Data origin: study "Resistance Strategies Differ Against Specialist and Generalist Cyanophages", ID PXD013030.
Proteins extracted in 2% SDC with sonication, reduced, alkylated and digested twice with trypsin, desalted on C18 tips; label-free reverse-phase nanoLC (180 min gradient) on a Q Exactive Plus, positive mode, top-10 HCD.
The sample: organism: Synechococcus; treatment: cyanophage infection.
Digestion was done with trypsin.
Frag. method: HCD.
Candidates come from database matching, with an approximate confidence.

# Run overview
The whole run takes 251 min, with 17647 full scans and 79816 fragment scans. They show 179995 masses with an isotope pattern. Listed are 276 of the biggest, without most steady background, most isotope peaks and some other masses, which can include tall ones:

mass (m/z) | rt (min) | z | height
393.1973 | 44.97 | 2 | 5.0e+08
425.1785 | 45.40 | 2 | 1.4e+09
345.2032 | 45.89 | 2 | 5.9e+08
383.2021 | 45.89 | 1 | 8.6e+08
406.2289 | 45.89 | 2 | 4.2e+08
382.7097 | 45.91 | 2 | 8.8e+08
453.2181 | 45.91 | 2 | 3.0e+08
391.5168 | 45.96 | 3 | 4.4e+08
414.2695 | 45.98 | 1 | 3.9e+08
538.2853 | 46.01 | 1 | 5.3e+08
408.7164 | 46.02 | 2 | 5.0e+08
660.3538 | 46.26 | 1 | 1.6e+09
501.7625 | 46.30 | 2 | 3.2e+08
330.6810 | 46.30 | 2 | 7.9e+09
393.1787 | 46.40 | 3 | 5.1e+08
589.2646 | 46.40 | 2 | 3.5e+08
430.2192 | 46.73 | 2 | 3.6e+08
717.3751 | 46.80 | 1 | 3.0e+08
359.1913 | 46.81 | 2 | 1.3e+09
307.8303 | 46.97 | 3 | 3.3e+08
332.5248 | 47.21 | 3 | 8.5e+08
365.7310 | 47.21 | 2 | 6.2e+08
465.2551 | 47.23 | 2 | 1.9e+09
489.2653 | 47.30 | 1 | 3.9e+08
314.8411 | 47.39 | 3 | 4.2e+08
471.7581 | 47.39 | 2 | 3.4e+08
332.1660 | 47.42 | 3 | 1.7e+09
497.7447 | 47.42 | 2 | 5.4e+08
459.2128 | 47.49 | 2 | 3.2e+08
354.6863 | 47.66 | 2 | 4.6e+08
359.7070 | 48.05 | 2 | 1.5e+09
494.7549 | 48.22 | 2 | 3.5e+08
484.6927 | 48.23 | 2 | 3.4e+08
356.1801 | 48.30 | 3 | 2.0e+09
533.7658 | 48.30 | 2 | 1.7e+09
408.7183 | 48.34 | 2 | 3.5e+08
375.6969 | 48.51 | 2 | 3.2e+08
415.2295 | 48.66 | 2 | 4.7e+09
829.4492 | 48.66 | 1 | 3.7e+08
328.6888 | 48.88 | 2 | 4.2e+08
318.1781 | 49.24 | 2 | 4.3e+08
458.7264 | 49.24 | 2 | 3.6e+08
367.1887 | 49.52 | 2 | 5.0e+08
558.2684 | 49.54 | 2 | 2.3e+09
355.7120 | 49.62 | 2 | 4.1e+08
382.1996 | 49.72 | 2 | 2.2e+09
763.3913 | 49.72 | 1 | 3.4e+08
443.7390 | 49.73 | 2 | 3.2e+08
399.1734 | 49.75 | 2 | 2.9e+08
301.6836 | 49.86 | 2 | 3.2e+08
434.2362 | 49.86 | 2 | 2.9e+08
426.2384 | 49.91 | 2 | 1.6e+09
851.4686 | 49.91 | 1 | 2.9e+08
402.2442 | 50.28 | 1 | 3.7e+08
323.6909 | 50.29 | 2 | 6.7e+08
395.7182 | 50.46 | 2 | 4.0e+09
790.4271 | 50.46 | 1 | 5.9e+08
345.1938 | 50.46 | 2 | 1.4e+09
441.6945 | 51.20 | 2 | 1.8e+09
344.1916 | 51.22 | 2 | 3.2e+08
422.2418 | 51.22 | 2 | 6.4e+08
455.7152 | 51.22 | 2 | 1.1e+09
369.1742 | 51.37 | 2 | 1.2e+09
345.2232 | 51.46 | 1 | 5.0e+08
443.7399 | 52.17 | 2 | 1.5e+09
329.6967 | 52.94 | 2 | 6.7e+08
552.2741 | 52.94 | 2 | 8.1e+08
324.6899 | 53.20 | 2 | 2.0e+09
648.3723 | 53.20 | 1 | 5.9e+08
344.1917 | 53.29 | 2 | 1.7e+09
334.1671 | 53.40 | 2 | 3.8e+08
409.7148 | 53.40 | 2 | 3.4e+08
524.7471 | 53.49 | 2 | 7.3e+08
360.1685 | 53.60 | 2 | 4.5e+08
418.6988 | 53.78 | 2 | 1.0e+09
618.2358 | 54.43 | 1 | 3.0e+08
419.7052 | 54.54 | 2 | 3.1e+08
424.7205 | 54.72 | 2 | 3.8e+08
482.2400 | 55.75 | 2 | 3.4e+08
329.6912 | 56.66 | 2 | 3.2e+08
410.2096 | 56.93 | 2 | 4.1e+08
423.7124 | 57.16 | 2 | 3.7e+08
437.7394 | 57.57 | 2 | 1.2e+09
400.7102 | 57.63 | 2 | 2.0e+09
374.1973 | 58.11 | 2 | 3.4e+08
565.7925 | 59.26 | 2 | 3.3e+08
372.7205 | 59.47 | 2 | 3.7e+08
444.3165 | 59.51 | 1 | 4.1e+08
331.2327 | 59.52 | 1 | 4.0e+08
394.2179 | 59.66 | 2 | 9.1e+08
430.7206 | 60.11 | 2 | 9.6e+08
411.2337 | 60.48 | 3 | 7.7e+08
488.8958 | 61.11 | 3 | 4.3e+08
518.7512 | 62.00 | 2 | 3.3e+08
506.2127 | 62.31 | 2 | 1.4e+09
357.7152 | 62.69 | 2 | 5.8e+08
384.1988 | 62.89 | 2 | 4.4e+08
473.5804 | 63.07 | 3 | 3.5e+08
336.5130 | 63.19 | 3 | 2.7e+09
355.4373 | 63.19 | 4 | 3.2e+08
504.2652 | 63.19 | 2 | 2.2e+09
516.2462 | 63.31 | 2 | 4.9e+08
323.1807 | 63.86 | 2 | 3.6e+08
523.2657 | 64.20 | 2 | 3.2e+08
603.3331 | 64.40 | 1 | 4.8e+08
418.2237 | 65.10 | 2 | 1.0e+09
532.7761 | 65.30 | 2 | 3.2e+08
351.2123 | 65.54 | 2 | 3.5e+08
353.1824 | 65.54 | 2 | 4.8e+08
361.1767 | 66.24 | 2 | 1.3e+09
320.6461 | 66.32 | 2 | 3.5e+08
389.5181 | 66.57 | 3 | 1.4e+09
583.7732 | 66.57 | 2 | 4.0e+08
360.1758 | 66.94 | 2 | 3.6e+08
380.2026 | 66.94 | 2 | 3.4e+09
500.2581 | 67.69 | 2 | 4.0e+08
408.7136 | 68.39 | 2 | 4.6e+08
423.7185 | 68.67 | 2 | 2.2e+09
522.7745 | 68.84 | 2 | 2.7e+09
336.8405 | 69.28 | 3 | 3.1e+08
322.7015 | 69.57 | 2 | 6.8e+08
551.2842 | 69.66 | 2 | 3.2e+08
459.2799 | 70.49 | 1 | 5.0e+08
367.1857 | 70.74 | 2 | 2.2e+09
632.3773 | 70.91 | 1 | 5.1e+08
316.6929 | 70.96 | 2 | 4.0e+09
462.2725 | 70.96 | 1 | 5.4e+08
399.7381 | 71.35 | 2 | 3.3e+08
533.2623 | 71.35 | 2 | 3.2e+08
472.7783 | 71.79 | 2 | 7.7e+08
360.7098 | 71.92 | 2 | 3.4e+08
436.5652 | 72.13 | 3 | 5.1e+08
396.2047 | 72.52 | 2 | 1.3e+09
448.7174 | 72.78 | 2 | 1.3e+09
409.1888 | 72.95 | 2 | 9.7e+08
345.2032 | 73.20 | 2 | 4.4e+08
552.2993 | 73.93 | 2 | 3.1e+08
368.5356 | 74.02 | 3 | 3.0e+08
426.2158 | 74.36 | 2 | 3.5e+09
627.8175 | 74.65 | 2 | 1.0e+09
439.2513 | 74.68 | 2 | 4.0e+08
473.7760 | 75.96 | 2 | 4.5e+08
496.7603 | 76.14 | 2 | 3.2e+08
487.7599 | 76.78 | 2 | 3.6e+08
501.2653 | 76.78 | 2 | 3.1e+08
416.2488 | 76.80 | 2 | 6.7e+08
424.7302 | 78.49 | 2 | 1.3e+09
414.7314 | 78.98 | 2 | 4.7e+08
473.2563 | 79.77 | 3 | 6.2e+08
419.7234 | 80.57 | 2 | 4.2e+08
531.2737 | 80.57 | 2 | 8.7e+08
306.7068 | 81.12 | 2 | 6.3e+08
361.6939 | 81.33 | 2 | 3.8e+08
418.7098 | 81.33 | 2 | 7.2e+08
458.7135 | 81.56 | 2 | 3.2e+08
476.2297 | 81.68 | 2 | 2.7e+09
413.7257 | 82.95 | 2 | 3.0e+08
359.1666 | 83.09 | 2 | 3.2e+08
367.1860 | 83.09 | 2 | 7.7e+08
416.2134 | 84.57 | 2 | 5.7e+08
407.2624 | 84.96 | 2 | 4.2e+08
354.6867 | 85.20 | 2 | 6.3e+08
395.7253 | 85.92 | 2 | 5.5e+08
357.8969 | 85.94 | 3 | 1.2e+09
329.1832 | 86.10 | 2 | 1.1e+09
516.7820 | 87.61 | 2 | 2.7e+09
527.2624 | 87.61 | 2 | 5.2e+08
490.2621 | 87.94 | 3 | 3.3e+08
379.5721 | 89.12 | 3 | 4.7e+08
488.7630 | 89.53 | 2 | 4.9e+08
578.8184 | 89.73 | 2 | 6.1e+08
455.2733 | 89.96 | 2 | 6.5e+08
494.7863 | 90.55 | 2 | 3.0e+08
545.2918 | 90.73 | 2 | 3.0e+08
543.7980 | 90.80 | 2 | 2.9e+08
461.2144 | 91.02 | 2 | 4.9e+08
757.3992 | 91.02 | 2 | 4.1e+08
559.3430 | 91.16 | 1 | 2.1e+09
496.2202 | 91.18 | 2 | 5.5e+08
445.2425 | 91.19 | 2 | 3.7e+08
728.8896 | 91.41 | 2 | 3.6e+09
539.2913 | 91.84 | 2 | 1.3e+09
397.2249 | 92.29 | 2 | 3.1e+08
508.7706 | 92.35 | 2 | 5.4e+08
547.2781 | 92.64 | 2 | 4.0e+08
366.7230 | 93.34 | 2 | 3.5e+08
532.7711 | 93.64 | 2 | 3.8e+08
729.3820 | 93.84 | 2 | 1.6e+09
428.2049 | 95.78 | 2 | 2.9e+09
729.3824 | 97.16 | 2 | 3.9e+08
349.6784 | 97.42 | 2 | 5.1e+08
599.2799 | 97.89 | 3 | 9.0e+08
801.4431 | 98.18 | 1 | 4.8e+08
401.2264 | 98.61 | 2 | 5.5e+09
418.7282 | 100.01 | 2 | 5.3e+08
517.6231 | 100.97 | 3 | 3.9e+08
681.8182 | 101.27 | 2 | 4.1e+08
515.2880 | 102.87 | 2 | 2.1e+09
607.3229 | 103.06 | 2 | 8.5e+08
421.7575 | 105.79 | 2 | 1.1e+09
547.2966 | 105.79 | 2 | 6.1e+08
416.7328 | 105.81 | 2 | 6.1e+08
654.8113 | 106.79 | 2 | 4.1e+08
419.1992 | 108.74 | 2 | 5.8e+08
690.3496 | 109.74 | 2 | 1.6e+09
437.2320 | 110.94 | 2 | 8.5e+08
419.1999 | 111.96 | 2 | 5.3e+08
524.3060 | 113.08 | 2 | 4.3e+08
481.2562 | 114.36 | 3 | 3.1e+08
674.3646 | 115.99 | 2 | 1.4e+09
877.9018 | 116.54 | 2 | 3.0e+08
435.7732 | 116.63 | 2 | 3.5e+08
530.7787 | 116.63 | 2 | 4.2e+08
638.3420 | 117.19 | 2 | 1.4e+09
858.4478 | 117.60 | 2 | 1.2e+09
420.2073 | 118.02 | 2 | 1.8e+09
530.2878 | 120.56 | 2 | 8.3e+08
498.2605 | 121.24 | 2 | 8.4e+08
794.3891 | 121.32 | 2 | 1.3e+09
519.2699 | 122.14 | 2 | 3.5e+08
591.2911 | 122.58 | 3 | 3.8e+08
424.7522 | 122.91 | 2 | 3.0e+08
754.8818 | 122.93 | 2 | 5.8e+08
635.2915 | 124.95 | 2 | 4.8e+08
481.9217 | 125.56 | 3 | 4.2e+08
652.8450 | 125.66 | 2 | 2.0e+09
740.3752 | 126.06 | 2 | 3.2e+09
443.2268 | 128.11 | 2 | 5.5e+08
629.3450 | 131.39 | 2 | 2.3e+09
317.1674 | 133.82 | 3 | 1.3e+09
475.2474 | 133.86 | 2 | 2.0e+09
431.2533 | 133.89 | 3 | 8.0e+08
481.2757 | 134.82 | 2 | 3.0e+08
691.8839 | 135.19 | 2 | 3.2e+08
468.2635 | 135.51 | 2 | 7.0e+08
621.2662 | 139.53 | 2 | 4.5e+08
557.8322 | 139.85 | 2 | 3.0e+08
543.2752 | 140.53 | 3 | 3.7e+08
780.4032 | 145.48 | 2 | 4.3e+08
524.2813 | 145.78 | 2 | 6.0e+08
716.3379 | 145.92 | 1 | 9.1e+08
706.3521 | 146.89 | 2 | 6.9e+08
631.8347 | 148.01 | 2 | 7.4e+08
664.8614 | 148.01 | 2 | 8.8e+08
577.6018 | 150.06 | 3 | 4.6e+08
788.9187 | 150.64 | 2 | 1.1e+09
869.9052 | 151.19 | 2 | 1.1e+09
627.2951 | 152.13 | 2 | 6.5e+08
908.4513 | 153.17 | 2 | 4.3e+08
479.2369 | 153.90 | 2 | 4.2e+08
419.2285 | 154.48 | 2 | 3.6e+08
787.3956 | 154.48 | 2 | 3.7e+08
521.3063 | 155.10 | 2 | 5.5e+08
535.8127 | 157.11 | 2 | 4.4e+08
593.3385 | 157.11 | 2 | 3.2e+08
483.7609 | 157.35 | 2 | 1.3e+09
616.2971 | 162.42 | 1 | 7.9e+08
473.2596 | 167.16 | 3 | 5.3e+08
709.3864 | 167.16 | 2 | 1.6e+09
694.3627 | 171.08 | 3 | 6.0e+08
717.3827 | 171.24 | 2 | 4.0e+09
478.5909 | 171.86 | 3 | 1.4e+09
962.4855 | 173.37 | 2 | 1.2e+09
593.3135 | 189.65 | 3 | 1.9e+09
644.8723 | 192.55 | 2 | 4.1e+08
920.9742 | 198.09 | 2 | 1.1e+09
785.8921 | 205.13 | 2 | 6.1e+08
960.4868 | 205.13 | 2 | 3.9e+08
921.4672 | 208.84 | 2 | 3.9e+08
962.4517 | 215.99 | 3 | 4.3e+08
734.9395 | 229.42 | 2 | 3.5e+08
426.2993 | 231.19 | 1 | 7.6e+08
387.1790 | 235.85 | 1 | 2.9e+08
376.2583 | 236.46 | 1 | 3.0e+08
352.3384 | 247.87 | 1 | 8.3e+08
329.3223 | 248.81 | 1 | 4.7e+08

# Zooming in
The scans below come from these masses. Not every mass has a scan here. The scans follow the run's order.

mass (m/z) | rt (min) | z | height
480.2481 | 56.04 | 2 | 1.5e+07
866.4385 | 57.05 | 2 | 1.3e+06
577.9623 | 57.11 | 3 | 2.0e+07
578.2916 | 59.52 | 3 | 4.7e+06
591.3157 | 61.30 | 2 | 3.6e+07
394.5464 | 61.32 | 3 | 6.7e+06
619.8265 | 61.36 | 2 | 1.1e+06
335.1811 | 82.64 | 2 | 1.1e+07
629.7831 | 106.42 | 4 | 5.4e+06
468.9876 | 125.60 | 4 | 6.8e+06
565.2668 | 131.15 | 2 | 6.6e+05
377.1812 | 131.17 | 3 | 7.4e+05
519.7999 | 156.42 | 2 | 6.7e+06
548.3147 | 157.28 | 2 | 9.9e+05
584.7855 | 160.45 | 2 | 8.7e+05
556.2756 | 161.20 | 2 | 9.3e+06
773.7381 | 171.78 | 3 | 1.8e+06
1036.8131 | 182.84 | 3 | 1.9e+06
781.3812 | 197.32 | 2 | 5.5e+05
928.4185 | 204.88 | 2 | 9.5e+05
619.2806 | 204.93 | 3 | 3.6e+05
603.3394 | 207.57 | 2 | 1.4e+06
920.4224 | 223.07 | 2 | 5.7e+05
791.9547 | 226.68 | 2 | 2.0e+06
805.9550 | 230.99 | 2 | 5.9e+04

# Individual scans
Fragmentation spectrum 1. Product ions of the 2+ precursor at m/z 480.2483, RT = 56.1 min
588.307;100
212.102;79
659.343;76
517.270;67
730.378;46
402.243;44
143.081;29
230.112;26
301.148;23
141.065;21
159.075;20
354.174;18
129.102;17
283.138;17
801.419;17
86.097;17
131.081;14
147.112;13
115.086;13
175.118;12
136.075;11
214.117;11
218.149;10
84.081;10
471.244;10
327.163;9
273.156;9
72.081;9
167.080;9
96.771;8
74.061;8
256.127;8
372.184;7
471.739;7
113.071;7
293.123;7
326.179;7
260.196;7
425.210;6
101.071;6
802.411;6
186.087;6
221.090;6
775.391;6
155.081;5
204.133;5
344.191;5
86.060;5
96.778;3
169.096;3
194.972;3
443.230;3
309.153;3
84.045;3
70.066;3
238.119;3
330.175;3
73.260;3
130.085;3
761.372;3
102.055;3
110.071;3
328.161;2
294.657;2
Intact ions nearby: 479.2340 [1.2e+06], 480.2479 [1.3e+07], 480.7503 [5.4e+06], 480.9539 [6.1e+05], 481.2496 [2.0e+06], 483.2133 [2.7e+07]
Peak assignments: y1 +R at 175.12, y4 +GGL at 402.24, y5 +N(deam) at 517.27, y6 +A at 588.31, y6++ at 294.66, y7 +A at 659.34, y7++ at 330.18, y8 +A at 730.38, y9 +A at 801.42, b2 +GT at 159.08, b3 +A at 230.11, b4 +A at 301.15, b5 +A at 372.18, b2-H2O at 141.07, b3-H2O at 212.10, b4-H2O at 283.14, b5-H2O at 354.17, b6-H2O at 425.21, a2 at 131.08, a4 at 273.16, a5 at 344.19, precursor-H2O++ at 471.24, internal-AA-CO at 115.09, internal-AA at 143.08, internal-AAA at 214.12, imm. T at 74.06, imm. L/I at 86.10
Top candidate: GTAAAAN(deam)GGLR, 99%

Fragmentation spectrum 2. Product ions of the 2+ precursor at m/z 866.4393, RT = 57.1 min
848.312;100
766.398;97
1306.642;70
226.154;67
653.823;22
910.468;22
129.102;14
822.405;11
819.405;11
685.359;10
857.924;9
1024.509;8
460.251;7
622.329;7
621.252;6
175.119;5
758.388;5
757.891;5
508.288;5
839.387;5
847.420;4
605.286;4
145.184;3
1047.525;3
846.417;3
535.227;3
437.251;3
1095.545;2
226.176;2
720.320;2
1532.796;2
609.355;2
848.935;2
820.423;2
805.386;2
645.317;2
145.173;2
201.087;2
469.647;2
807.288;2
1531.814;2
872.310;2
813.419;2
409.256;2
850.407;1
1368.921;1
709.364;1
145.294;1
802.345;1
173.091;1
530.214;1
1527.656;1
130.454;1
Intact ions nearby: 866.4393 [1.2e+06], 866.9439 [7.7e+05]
Peak assignments: y1 +R at 175.12, y4 +PTS at 460.25, y6 +PQ at 685.36, y7 +Q at 813.42, y8 +P at 910.47, y9 +N at 1024.51, y10 +A at 1095.55, y12 +PN at 1306.64, y12++ at 653.82, y14 +PK at 1531.81, y14++ at 766.40, b2 +AE at 201.09, b8 at 822.41, b10 +PQ at 1047.53, y12-NH3++ at 645.32, y13-NH3++ at 709.36, y14-NH3++ at 757.89, b8-NH3 at 805.39, a2 at 173.09, precursor-NH3++ at 857.92, internal-PK at 226.15, internal-PKPN at 437.25, internal-PKPNA at 508.29, internal-PKPNAN at 622.33, y14-NH3++ M+1 at 758.39
Top candidate: AEPKPNANPQPQPTSR, 99%

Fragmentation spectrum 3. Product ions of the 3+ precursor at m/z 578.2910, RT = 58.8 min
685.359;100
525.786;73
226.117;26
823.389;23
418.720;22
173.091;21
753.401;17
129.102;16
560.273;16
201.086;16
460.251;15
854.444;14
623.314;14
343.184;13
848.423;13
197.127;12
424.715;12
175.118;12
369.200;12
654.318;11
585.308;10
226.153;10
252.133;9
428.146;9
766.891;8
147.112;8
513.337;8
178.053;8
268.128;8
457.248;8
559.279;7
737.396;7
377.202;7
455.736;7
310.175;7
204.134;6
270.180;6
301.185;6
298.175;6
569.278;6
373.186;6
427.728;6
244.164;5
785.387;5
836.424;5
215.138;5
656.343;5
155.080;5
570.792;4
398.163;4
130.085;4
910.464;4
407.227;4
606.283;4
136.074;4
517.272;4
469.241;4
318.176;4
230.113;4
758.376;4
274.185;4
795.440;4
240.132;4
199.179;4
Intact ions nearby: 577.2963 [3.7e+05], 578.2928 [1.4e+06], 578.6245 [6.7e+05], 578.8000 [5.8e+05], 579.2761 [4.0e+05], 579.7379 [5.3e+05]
Peak assignments: y1 +R at 175.12, y4 +PTS at 460.25, y6 +PQ at 685.36, y6++ at 343.18, y8 +PQ at 910.46, y8++ at 455.74, y12++ at 654.32, y14++ +PK at 766.89, b2 +AE at 201.09, b8 at 823.39, y14-NH3++ at 758.38, a2 at 173.09, internal-PNAN(deam) at 398.16, internal-PKPNAN(deam) at 623.31
Top candidate: AEPKPNAN(deam)PQPQPTSR, 45% / AEPKPN(deam)ANPQPQPTSR, 35%
Too few site-determining ions to place the modification firmly.

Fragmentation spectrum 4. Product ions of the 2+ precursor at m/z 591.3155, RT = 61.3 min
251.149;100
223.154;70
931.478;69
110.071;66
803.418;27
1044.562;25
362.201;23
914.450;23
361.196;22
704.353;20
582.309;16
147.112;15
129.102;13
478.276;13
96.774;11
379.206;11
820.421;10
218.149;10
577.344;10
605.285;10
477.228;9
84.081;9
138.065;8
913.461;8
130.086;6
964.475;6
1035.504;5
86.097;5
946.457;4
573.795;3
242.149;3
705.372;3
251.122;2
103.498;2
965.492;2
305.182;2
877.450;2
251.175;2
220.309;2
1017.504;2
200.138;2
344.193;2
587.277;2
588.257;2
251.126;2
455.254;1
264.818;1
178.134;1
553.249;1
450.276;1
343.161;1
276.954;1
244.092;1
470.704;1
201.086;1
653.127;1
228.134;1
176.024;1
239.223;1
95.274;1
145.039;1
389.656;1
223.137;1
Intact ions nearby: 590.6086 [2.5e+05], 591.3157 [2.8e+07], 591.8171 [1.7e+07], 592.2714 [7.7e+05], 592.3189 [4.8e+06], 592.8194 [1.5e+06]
Peak assignments: y1 +K at 147.11, y2 +A at 218.15, y3 +S at 305.18, y4 +G at 362.20, y5 +D at 477.23, y6 +Q at 605.29, y7 +V at 704.35, y8 +V at 803.42, y9 +Q at 931.48, y10 +L at 1044.56, b2 +HL at 251.15, b3 +Q at 379.21, b4 +V at 478.28, b5 +V at 577.34, b7 +QD at 820.42, b8 +G at 877.45, b9 +S at 964.48, y1-H2O at 129.10, y1-NH3 at 130.09, y2-H2O at 200.14, y4-H2O at 344.19, y6-H2O at 587.28, y6-NH3 at 588.26, y9-H2O at 913.46, y9-NH3 at 914.45, b3-H2O at 361.20, b10-H2O at 1017.50, a2 at 223.15, precursor-H2O++ at 582.31, internal-QV at 228.13, internal-LQ at 242.15, internal-QD at 244.09, internal-VQD at 343.16, imm. K-NH3 at 84.08, imm. L/I at 86.10, imm. H at 110.07
Top candidate: HLQVVQDGSAK, 99%

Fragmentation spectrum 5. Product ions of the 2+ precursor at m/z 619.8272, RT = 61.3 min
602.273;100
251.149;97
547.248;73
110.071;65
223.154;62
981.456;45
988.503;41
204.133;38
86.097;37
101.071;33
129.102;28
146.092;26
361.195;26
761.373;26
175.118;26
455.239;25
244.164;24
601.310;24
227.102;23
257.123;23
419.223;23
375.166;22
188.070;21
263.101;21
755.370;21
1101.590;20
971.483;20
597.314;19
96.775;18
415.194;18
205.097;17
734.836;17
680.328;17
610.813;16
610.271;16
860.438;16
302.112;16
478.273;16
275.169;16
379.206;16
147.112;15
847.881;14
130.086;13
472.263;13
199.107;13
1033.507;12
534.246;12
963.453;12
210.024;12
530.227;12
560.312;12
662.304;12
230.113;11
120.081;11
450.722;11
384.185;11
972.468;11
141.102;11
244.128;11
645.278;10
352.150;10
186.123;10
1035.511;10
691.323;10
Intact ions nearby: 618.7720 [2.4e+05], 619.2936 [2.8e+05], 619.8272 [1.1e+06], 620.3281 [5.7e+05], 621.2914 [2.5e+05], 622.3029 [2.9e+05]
Peak assignments: no assignments
Top candidate: none found

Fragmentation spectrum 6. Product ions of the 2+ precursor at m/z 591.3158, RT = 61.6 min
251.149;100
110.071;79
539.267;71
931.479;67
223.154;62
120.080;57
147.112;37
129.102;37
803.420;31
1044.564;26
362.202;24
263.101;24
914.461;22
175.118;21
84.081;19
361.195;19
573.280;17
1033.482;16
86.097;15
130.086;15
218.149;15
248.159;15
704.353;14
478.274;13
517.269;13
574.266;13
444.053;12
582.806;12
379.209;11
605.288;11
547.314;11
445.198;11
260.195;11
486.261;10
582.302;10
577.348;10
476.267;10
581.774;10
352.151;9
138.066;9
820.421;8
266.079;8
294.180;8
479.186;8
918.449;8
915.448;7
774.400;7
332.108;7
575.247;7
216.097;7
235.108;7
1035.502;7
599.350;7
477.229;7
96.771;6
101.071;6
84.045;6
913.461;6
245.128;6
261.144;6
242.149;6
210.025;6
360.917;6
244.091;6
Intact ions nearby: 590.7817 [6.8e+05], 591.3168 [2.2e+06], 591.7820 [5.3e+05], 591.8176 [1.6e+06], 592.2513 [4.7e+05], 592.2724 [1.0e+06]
The same precursor as scan 4 and at about the same time. Recurring here: that scan's y2, y4, y5, y6, y7, y8, y9 and y10.
Peak assignments: y1 +K at 147.11, y2 +A at 218.15, y4 +GS at 362.20, y5 +D at 477.23, y6 +Q at 605.29, y7 +V at 704.35, y8 +V at 803.42, y9 +Q at 931.48, y10 +L at 1044.56, b2 +HL at 251.15, b3 +Q at 379.21, b4 +V at 478.27, b5 +V at 577.35, b7 +QD at 820.42, y1-H2O at 129.10, y1-NH3 at 130.09, y9-H2O at 913.46, y9-NH3 at 914.46, b3-H2O at 361.20, a2 at 223.15, precursor-NH3++ at 582.81, internal-GSA at 216.10, internal-LQ at 242.15, internal-QD at 244.09, imm. Q-NH3 at 84.05, imm. K-NH3 at 84.08, imm. L/I at 86.10, imm. Q at 101.07, imm. H at 110.07
Top candidate: HLQVVQDGSAK, 99%

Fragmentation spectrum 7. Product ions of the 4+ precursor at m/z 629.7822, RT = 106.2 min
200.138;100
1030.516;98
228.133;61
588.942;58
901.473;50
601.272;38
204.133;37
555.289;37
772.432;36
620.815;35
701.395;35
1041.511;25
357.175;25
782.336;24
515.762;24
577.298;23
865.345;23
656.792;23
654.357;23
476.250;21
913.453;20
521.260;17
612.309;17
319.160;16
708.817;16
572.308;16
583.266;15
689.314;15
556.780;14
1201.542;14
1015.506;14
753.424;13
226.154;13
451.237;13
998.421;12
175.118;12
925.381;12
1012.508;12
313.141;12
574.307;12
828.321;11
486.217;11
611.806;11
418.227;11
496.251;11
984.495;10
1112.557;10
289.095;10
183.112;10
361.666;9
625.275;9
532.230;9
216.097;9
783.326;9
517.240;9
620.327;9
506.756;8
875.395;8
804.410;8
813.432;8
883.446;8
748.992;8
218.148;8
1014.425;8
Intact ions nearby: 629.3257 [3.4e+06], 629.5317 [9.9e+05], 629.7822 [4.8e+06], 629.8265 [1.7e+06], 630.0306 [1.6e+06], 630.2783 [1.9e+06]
Peak assignments: no assignments
Top candidate: not identified

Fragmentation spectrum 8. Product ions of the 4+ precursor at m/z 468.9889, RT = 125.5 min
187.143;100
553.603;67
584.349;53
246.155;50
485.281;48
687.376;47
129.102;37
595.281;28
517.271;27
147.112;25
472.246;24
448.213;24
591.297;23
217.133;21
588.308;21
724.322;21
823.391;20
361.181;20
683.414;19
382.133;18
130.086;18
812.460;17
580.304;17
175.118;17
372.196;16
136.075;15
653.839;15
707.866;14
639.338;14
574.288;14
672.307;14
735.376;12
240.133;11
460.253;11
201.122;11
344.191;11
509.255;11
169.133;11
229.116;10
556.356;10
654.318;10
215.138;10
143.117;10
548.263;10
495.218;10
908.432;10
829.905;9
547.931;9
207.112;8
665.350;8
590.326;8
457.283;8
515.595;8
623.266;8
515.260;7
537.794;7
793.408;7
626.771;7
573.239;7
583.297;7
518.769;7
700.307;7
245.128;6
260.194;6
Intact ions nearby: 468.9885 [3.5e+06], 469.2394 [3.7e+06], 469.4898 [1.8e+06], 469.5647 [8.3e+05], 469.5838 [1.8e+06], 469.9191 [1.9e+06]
Peak assignments: y1 +K at 147.11, y2 +L at 260.19, y5 +EEF at 665.35, y6 +Q at 793.41, y7 +D at 908.43, y8++ +K at 518.77, y10++ +IQ at 639.34, y11++ +H at 707.87, y11+++ at 472.25, y12+++ +E at 515.26, y13++ +D at 829.91, y13+++ at 553.60, y14+++ +I at 591.30, b2 +TI at 215.14, y1-H2O at 129.10, y1-NH3 at 130.09, y9-NH3++ at 574.29, a2 at 187.14, internal-DEH at 382.13, internal-IDEH at 495.22, y12+++ M+1 at 515.60
Top candidate: TIDEHIQKDQEEFLK, 99%

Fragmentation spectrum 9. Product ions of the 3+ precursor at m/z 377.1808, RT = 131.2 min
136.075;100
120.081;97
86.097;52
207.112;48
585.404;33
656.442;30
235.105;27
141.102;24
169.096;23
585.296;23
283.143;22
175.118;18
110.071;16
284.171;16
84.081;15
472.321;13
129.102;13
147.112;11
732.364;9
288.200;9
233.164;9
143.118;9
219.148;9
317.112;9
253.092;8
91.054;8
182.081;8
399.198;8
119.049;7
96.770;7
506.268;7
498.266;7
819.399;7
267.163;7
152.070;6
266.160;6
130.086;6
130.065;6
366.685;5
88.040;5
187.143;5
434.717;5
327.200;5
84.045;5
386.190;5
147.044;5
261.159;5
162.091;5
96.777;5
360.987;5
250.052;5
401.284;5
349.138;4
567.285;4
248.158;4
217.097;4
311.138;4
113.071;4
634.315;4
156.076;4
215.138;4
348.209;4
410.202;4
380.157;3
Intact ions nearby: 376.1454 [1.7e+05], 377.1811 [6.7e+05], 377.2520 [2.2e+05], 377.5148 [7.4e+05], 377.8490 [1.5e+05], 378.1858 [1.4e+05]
Peak assignments: y1 +K at 147.11, y2 +H at 284.17, y3 +D at 399.20, y4 +V at 498.27, y5 +S at 585.30, y6 +F at 732.36, y6++ at 366.69, y7 +S at 819.40, y7++ at 410.20, b2 +YF at 311.14, y1-H2O at 129.10, y1-NH3 at 130.09, y2-H2O at 266.16, y5-H2O at 567.29, b3-H2O at 380.16, a2 at 283.14, internal-FS-CO at 207.11, internal-FS-H2O at 217.10, internal-FS at 235.11, internal-DH at 253.09, imm. K-NH3 at 84.08, imm. D at 88.04, imm. H at 110.07, imm. F at 120.08, imm. Y at 136.08
Top candidate: YFSFSVDHK, 99%

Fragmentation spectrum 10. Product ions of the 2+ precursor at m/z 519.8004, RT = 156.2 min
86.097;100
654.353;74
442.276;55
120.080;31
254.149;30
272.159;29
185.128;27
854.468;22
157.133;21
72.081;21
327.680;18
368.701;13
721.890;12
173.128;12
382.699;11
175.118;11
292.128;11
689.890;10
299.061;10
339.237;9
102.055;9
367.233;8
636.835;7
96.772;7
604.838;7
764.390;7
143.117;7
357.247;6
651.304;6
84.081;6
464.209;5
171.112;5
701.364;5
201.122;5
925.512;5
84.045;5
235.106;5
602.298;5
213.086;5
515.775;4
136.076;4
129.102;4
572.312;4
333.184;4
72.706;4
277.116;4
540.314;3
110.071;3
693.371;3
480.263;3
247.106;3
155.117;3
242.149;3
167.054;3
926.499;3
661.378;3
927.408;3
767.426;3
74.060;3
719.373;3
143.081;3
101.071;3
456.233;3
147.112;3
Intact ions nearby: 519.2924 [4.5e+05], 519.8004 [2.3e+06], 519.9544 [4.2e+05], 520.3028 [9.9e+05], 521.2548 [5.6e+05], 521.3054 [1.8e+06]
Peak assignments: y1 +R at 175.12, y4 +PLG at 442.28, y6 +PD at 654.35, y6++ at 327.68, y8 +SL at 854.47, y9 +A at 925.51, b2 +LA at 185.13, b3 +S at 272.16, b3-H2O at 254.15, b4-H2O at 367.23, a2 at 157.13, internal-LG-CO at 143.12, internal-LG at 171.11, internal-SL-CO at 173.13, internal-SL at 201.12, internal-PD at 213.09, imm. L/I at 86.10
Top candidate: LASLPDPLGR, 99%

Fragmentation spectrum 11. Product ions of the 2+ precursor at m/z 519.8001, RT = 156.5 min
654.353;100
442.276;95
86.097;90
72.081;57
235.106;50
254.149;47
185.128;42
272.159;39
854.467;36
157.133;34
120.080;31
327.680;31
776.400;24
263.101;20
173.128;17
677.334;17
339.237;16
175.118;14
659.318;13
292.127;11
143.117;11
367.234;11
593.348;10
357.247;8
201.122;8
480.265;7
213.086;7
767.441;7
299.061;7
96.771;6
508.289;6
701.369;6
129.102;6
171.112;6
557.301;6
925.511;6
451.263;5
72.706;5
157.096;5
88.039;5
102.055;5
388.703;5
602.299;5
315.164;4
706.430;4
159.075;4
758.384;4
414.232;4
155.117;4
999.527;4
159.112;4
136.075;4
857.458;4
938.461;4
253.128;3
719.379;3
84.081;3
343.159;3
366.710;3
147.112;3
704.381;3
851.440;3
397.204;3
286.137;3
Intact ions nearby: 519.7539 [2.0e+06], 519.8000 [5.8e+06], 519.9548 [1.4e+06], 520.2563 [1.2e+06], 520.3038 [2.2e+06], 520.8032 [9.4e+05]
The same precursor as scan 10 and at about the same time. Shared peaks include scan 10's b2, b3, y1, y4, y6, y6++, y8 and y9.
Peak assignments: y1 +R at 175.12, y4 +PLG at 442.28, y5 +D at 557.30, y6 +P at 654.35, y6++ at 327.68, y7 +L at 767.44, y8 +S at 854.47, y9 +A at 925.51, b2 +LA at 185.13, b3 +S at 272.16, b3-H2O at 254.15, b4-H2O at 367.23, a2 at 157.13, internal-LG-CO at 143.12, internal-AS at 159.08, internal-LG at 171.11, internal-SL-CO at 173.13, internal-SL at 201.12, internal-PD at 213.09, imm. L/I at 86.10, imm. D at 88.04
Top candidate: LASLPDPLGR, 99%

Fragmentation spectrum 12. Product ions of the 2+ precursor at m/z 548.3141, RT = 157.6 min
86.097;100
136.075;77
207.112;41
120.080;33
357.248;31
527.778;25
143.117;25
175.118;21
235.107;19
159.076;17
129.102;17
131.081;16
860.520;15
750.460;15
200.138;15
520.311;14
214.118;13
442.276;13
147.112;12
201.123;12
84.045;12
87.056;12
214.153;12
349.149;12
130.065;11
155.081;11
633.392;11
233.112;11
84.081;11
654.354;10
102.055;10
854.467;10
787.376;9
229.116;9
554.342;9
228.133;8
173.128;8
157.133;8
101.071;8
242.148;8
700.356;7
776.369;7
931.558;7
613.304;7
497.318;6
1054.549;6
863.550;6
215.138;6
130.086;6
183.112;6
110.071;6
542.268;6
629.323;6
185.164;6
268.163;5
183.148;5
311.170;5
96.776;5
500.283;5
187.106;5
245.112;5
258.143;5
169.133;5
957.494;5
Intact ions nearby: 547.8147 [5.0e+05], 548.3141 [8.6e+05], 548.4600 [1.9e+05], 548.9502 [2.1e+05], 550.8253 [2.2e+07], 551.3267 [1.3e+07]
Peak assignments: no assignments
Top candidate: unidentified

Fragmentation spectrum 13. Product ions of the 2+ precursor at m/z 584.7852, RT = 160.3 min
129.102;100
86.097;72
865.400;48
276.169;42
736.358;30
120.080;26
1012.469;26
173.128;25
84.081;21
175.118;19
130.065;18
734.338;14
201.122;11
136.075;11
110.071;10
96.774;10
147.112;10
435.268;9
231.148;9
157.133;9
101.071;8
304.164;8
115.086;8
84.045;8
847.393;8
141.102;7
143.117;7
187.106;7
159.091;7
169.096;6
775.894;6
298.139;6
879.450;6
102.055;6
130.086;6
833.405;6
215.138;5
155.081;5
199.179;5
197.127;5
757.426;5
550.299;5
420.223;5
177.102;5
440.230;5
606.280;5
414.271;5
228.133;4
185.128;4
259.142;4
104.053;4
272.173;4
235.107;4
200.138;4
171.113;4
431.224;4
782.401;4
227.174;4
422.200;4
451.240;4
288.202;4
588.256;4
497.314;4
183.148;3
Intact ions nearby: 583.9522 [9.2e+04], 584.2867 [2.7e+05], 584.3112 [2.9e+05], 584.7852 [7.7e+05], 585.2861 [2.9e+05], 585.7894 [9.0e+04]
Peak assignments: y1 +R at 175.12, y2 +L at 288.20, y3 +F at 435.27, y4 +D at 550.30, y6 +GE at 736.36, y7 +E at 865.40, y8 +F at 1012.47, b2 +(cam)-VF at 304.16, y7-H2O at 847.39, a1 at 129.10, a2 at 276.17, imm. E-H2O at 84.05, imm. L/I at 86.10, imm. E at 102.06, imm. F at 120.08
Top candidate: (cam)-VFEGEDFLR, 85%

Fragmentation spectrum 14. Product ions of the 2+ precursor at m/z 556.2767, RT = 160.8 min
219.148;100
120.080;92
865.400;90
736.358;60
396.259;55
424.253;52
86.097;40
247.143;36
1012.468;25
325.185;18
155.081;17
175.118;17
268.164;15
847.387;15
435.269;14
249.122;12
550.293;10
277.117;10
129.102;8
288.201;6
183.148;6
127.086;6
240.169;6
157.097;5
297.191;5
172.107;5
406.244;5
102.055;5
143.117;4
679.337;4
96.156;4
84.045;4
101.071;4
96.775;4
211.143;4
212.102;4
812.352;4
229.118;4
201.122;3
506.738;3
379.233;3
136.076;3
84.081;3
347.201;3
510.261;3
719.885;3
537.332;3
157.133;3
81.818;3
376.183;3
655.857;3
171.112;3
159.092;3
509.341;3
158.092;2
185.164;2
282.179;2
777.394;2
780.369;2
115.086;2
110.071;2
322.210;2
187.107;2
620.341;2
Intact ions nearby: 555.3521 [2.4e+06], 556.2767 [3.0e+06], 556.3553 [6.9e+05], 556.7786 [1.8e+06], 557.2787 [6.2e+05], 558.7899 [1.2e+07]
Against scan 13, the neutral mass is about 57.02 Da lighter. Shared peaks include that scan's y1, y2, y3, y4, y6, y7 and y8. Moved by the same mass: scan 13's b2 to 247.14.
Peak assignments: y1 +R at 175.12, y2 +L at 288.20, y3 +F at 435.27, y4 +D at 550.29, y5 +E at 679.34, y6 +G at 736.36, y7 +E at 865.40, y8 +F at 1012.47, y8++ at 506.74, b2 +VF at 247.14, b3 +E at 376.18, y1-NH3 at 158.09, y7-H2O at 847.39, a2 at 219.15, internal-FE-CO at 249.12, internal-FE at 277.12, imm. E-H2O at 84.05, imm. L/I at 86.10, imm. E at 102.06, imm. F at 120.08
Top candidate: VFEGEDFLR, 99%

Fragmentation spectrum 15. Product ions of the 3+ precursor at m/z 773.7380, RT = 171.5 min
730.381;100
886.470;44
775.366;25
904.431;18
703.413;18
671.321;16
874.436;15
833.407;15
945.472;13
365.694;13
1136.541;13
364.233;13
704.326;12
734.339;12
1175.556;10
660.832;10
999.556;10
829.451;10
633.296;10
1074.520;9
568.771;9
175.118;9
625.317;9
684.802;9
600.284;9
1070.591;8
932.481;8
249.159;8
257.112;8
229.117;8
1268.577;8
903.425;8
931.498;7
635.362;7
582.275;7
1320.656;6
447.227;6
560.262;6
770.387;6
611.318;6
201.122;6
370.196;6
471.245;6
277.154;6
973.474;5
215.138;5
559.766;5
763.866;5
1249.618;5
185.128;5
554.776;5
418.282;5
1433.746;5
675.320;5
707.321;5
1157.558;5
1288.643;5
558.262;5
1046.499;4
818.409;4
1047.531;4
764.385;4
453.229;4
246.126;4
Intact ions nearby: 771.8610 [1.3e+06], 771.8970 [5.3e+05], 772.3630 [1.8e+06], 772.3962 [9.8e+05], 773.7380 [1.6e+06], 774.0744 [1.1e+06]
Peak assignments: y1 +R at 175.12, y7 at 730.38, y7++ at 365.69, y8 +V at 829.45, y9 +G at 886.47, y10 +L at 999.56, y11 +A at 1070.59, b8 at 973.47, b9 +Y at 1136.54, b9++ at 568.77, b10 +I at 1249.62, b10++ at 625.32, b11 +A at 1320.66, b11++ at 660.83, b12 +L at 1433.75, b9-H2O++ at 559.77, b9-NH3++ at 560.26, a2 at 246.13, a8 at 945.47, internal-IA at 185.13, internal-YI-CO at 249.16, internal-YI at 277.15
Top candidate: C(cam)LNGLK(cam)ETYIALGVPTQSAAR, 30% / C(cam)LNGLKE(cam)TYIALGVPTQSAAR, 5%
Too few site-determining ions to place the modification firmly.

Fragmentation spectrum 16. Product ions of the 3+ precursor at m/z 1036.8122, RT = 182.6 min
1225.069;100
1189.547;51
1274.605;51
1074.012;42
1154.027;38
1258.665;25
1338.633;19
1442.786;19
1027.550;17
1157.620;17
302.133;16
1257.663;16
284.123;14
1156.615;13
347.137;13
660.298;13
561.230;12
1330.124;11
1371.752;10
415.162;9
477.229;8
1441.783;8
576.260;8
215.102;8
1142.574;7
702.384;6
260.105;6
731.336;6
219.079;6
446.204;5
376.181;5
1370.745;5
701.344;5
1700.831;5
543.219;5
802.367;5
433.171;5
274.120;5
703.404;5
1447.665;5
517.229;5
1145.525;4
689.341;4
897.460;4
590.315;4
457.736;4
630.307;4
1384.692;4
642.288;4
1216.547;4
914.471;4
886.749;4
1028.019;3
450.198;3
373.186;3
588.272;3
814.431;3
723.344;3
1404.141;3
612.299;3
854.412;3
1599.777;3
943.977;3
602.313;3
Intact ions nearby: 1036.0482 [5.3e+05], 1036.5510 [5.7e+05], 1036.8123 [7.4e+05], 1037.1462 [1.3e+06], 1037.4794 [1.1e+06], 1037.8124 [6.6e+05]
Peak assignments: y5 at 702.38, y7 +PD at 914.47, y7++ at 457.74, y8 +I at 1027.55, y9 +D at 1142.57, y12++ +STD at 723.34, y14++ +YV at 854.41, y18++ at 1074.01, y19++ +C(cam) at 1154.03, y20++ +A at 1189.55, y21++ +A at 1225.07, y22++ +V at 1274.61, y23++ +Q at 1338.63, y24++ +M at 1404.14, y25++ +S at 1447.67, b2 +DV at 215.10, b3 +S at 302.13, b4 +M at 433.17, b5 +Q at 561.23, b6 +V at 660.30, b7 +A at 731.34, b8 +A at 802.37, y19-NH3++ at 1145.53, y21-NH3++ at 1216.55, y23-NH3++ at 1330.12, b3-H2O at 284.12, b4-H2O at 415.16, b5-H2O at 543.22, b6-H2O at 642.29, internal-SM at 219.08, internal-MQ at 260.11, internal-SMQ at 347.14, internal-VSMQ at 446.20
Top candidate: DVSMQVAAC(cam)PNVEYVSTDDIPDEIRER, 99%

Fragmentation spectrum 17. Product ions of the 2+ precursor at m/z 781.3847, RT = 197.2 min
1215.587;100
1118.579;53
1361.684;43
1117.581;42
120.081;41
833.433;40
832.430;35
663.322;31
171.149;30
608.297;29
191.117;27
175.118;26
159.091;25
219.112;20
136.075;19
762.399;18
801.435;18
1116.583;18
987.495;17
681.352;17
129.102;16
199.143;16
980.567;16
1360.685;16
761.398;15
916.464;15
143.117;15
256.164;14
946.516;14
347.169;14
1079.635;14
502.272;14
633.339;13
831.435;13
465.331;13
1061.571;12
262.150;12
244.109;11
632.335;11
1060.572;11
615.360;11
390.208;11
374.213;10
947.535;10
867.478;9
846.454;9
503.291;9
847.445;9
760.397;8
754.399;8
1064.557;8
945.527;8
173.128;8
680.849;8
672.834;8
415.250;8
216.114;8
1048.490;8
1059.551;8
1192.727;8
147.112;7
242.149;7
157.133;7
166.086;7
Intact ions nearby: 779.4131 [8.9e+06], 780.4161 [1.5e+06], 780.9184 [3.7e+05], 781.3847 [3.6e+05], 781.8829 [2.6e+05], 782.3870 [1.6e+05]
Peak assignments: y1 +R at 175.12, y3 +AQ at 374.21, y4 +Q at 502.27, y5 +L at 615.36, y6 +W at 801.44, y7 +D at 916.46, y8 +A at 987.50, y10 +PM at 1215.59, y10++ at 608.30, b2 +AF at 219.11, b3 +Q at 347.17, y11-H2O++ at 663.32, a2 at 191.12, imm. F at 120.08, imm. W at 159.09
Top candidate: AFQPMADWLQAQR, 99%

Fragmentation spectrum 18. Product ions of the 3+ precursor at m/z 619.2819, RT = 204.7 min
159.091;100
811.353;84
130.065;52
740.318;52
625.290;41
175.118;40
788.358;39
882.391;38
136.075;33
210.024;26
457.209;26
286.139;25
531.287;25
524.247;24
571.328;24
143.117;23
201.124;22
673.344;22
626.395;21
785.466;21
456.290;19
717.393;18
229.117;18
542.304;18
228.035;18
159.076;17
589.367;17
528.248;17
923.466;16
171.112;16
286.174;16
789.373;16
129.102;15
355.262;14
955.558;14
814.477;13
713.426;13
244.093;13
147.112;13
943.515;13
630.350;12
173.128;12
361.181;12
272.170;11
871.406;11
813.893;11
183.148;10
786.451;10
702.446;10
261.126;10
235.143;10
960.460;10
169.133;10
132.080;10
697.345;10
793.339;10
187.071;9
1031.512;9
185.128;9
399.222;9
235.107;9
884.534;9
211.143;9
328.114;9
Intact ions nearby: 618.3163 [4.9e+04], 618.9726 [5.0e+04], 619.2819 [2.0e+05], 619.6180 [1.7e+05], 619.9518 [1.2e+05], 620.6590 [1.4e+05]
Peak assignments: y1 +R at 175.12, y3 +GE at 361.18, y4 +Y at 524.25, y5 +T at 625.29, y6 +D at 740.32, y7 +A at 811.35, y8 +A at 882.39, b2 +LM(ox) at 261.13, b5 +APL at 542.30, b6 +M at 673.34, b7 +D at 788.36, y7-H2O at 793.34, internal-AD-CO at 159.08, internal-PL-CO at 183.15, internal-AD at 187.07, internal-PL at 211.14, internal-PLMD at 457.21, imm. Y at 136.08, imm. W at 159.09
Top candidate: LM(ox)APLMDWAADTYGER, 95%

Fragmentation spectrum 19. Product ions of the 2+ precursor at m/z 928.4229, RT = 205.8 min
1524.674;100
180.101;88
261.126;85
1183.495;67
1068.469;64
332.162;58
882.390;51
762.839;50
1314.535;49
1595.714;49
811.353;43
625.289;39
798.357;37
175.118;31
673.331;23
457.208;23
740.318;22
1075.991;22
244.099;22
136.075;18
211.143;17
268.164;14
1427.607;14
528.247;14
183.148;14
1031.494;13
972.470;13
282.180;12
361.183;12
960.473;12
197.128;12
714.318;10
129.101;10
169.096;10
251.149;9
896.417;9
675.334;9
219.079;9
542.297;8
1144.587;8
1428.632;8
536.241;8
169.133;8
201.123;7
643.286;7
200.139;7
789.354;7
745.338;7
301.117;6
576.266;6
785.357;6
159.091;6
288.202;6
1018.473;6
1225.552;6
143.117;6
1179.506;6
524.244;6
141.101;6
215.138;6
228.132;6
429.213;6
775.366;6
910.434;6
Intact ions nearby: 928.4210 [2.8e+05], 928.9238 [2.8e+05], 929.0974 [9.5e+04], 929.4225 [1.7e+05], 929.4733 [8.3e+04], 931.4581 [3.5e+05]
Same neutral mass as scan 18, at another charge. Recurring here: scan 18's b6, y1, y3, y4, y5, y6, y7 and y8.
Peak assignments: y1 +R at 175.12, y3 +GE at 361.18, y4 +Y at 524.24, y5 +T at 625.29, y6 +D at 740.32, y7 +A at 811.35, y8 +A at 882.39, y9 +W at 1068.47, y10 +D at 1183.50, y11 +M at 1314.54, y12 +L at 1427.61, y12++ at 714.32, y13 +P at 1524.67, y13++ at 762.84, y14 +A at 1595.71, y14++ at 798.36, b2 +LM(ox) at 261.13, b3 +A at 332.16, b4 +P at 429.21, b5 +L at 542.30, b6 +M at 673.33, y14-H2O++ at 789.35, b2-CH4SO at 197.13, b3-CH4SO at 268.16, precursor-CH4SO++ at 896.42, internal-AP-CO at 141.10, internal-AP at 169.10, internal-PL-CO at 183.15, internal-PL at 211.14, internal-M(ox)A at 219.08, internal-APL at 282.18, internal-PLMD at 457.21, internal-PLMDW at 643.29, imm. Y at 136.08, imm. W at 159.09
Top candidate: LM(ox)APLMDWAADTYGER, 99%

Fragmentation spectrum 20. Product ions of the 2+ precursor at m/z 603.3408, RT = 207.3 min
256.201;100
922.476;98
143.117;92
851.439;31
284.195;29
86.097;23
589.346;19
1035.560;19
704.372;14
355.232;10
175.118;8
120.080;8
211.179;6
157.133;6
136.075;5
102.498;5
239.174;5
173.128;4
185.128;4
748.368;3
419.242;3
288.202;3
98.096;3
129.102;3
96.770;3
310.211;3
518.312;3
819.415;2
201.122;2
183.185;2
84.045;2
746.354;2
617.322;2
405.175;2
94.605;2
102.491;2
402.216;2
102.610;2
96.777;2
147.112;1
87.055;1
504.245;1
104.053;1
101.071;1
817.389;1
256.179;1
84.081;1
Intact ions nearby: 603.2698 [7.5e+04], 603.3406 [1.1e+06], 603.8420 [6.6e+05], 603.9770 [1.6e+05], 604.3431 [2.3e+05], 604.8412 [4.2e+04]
Peak assignments: y1 +R at 175.12, y2 +L at 288.20, y3 +M at 419.24, y4 +V at 518.31, y5 +A at 589.35, y6 +D at 704.37, y7 +F at 851.44, y8 +A at 922.48, y9 +L at 1035.56, b2 +(cam)-LL at 284.20, b3 +A at 355.23, b5 +FD at 617.32, y3-NH3 at 402.22, a1 at 143.12, a2 at 256.20, internal-LA-CO at 157.13, internal-LA at 185.13, internal-AFDA at 405.18, imm. L/I at 86.10, imm. M at 104.05, imm. F at 120.08
Top candidate: (cam)-LLAFDAVMLR, 85%

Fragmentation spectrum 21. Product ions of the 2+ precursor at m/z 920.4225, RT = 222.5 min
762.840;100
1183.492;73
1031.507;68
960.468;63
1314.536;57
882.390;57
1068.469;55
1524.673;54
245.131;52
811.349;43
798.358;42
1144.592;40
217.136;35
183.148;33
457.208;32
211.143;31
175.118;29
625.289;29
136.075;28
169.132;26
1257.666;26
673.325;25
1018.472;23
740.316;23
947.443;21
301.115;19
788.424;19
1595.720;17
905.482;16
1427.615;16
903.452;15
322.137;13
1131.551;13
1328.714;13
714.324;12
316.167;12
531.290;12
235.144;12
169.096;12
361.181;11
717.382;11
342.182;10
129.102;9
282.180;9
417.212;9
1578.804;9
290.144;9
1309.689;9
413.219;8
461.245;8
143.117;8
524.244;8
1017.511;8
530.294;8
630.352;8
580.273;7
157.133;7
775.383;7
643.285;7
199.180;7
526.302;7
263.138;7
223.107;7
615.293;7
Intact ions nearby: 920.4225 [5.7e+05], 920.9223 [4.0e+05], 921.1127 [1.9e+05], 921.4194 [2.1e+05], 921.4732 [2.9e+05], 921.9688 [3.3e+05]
Against scan 18, this peptide measures about 15.99 Da lighter. Recurring here: that scan's y1, y3, y4, y5, y6, y7 and y8. Shifted by that mass: scan 18's b2 to 245.13, b5 to 526.30.
Peak assignments: y1 +R at 175.12, y3 +GE at 361.18, y4 +Y at 524.24, y5 +T at 625.29, y6 +D at 740.32, y7 +A at 811.35, y8 +A at 882.39, y9 +W at 1068.47, y10 +D at 1183.49, y11 +M at 1314.54, y12 +L at 1427.62, y13 +P at 1524.67, y13++ at 762.84, y14 +A at 1595.72, y14++ at 798.36, b2 +LM at 245.13, b3 +A at 316.17, b4 +P at 413.22, b5 +L at 526.30, a2 at 217.14, internal-AP at 169.10, internal-PL-CO at 183.15, internal-PL at 211.14, internal-APL at 282.18, internal-TYG at 322.14, internal-PLM at 342.18, internal-PLMD at 457.21, internal-PLMDW at 643.29, internal-PLMDWA at 714.32, imm. Y at 136.08
Top candidate: LMAPLMDWAADTYGER, 99%

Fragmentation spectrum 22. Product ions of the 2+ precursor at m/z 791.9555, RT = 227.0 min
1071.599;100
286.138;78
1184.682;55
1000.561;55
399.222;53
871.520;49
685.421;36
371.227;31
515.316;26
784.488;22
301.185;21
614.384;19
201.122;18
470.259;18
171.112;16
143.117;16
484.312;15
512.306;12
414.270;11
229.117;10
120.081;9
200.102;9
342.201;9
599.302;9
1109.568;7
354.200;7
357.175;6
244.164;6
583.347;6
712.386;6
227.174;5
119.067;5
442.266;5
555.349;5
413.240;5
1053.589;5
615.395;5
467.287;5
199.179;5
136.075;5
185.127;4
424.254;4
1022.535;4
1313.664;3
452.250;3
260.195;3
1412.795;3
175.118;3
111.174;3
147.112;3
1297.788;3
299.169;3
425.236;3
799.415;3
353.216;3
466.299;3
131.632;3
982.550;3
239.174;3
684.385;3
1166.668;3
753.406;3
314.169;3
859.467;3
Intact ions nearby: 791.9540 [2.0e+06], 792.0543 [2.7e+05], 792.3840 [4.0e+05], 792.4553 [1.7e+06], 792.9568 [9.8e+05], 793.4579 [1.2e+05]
Peak assignments: y1 +K at 147.11, y2 +P at 244.16, y3 +G at 301.19, y4 +L at 414.27, y5 +T at 515.32, y6 +V at 614.38, y7 +A at 685.42, y8 +V at 784.49, y9 +S at 871.52, y10 +E at 1000.56, y11 +A at 1071.60, y12 +L at 1184.68, y14 +DI at 1412.80, b2 +GI at 171.11, b3 +D at 286.14, b4 +I at 399.22, b5 +L at 512.31, b6 +A at 583.35, b7 +E at 712.39, b8 +S at 799.42, y10-H2O at 982.55, y11-H2O at 1053.59, y12-H2O at 1166.67, a2 at 143.12, a4 at 371.23, a5 at 484.31, a6 at 555.35, a7 at 684.39, internal-LA at 185.13, internal-IL-CO at 199.18, internal-VT at 201.12, internal-IL at 227.17, internal-ID at 229.12, internal-LAE at 314.17, internal-IDI at 342.20, internal-DILA at 413.24
Top candidate: GIDILAESVAVTLGPK, 99%

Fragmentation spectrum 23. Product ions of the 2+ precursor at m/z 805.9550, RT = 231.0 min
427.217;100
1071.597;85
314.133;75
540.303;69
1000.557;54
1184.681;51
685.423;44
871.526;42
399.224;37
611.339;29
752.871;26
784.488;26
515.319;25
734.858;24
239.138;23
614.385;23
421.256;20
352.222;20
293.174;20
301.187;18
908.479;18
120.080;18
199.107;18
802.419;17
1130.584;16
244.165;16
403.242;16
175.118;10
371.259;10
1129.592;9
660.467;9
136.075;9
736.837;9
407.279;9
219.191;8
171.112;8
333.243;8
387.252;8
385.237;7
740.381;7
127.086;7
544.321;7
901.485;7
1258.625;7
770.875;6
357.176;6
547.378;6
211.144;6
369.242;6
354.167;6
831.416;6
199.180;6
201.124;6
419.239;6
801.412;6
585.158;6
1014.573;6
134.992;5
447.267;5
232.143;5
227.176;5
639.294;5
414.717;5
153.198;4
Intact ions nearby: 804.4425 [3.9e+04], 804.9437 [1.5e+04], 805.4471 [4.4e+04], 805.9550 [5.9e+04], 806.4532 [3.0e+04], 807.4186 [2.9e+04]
Compared with scan 22, the neutral mass is about 28.00 Da heavier. The peaks in common include scan 22's y5, y6, y7, y8, y9, y10, y11 and y12. Shifted by that mass: that scan's b2 to 199.11, b3 to 314.13, b4 to 427.22, b5 to 540.30, b6 to 611.34.
Peak assignments: y2 +PK at 244.17, y3 +G at 301.19, y5 +TL at 515.32, y6 +V at 614.39, y7 +A at 685.42, y8 +V at 784.49, y9 +S at 871.53, y10 +E at 1000.56, y11 +A at 1071.60, y12 +L at 1184.68, b2 +(fo)-GI at 199.11, b3 +D at 314.13, b4 +I at 427.22, b5 +L at 540.30, b6 +A at 611.34, b7 +E at 740.38, b9-H2O at 908.48, a2 at 171.11, a4 at 399.22, internal-IL-CO at 199.18, internal-VT at 201.12, internal-IL at 227.18
Top candidate: (fo)-GIDILAESVAVTLGPK, 90%

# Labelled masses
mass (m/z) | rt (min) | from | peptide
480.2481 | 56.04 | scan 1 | GTAAAAN(deam)GGLR
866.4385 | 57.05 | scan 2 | AEPKPNANPQPQPTSR
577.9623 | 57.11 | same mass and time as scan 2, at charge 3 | AEPKPNANPQPQPTSR
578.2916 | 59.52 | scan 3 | AEPKPNAN(deam)PQPQPTSR (only a guess)
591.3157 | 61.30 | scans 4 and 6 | HLQVVQDGSAK
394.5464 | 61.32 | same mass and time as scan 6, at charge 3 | HLQVVQDGSAK
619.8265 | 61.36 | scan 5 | unassigned
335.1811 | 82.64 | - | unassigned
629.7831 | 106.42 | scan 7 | unassigned
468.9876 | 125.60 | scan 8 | TIDEHIQKDQEEFLK
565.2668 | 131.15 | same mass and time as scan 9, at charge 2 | YFSFSVDHK
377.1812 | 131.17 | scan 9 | YFSFSVDHK
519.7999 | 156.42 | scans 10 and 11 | LASLPDPLGR
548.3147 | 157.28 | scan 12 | unassigned
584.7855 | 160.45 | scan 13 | (cam)-VFEGEDFLR
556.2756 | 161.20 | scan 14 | VFEGEDFLR
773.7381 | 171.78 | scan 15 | C(cam)LNGLK(cam)ETYIALGVPTQSAAR (only a guess)
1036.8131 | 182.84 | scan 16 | DVSMQVAAC(cam)PNVEYVSTDDIPDEIRER
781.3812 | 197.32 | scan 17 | AFQPMADWLQAQR
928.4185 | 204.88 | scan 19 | LM(ox)APLMDWAADTYGER
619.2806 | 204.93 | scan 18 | LM(ox)APLMDWAADTYGER
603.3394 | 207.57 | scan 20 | (cam)-LLAFDAVMLR
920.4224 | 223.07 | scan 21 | LMAPLMDWAADTYGER
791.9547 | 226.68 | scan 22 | GIDILAESVAVTLGPK
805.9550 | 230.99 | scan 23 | (fo)-GIDILAESVAVTLGPK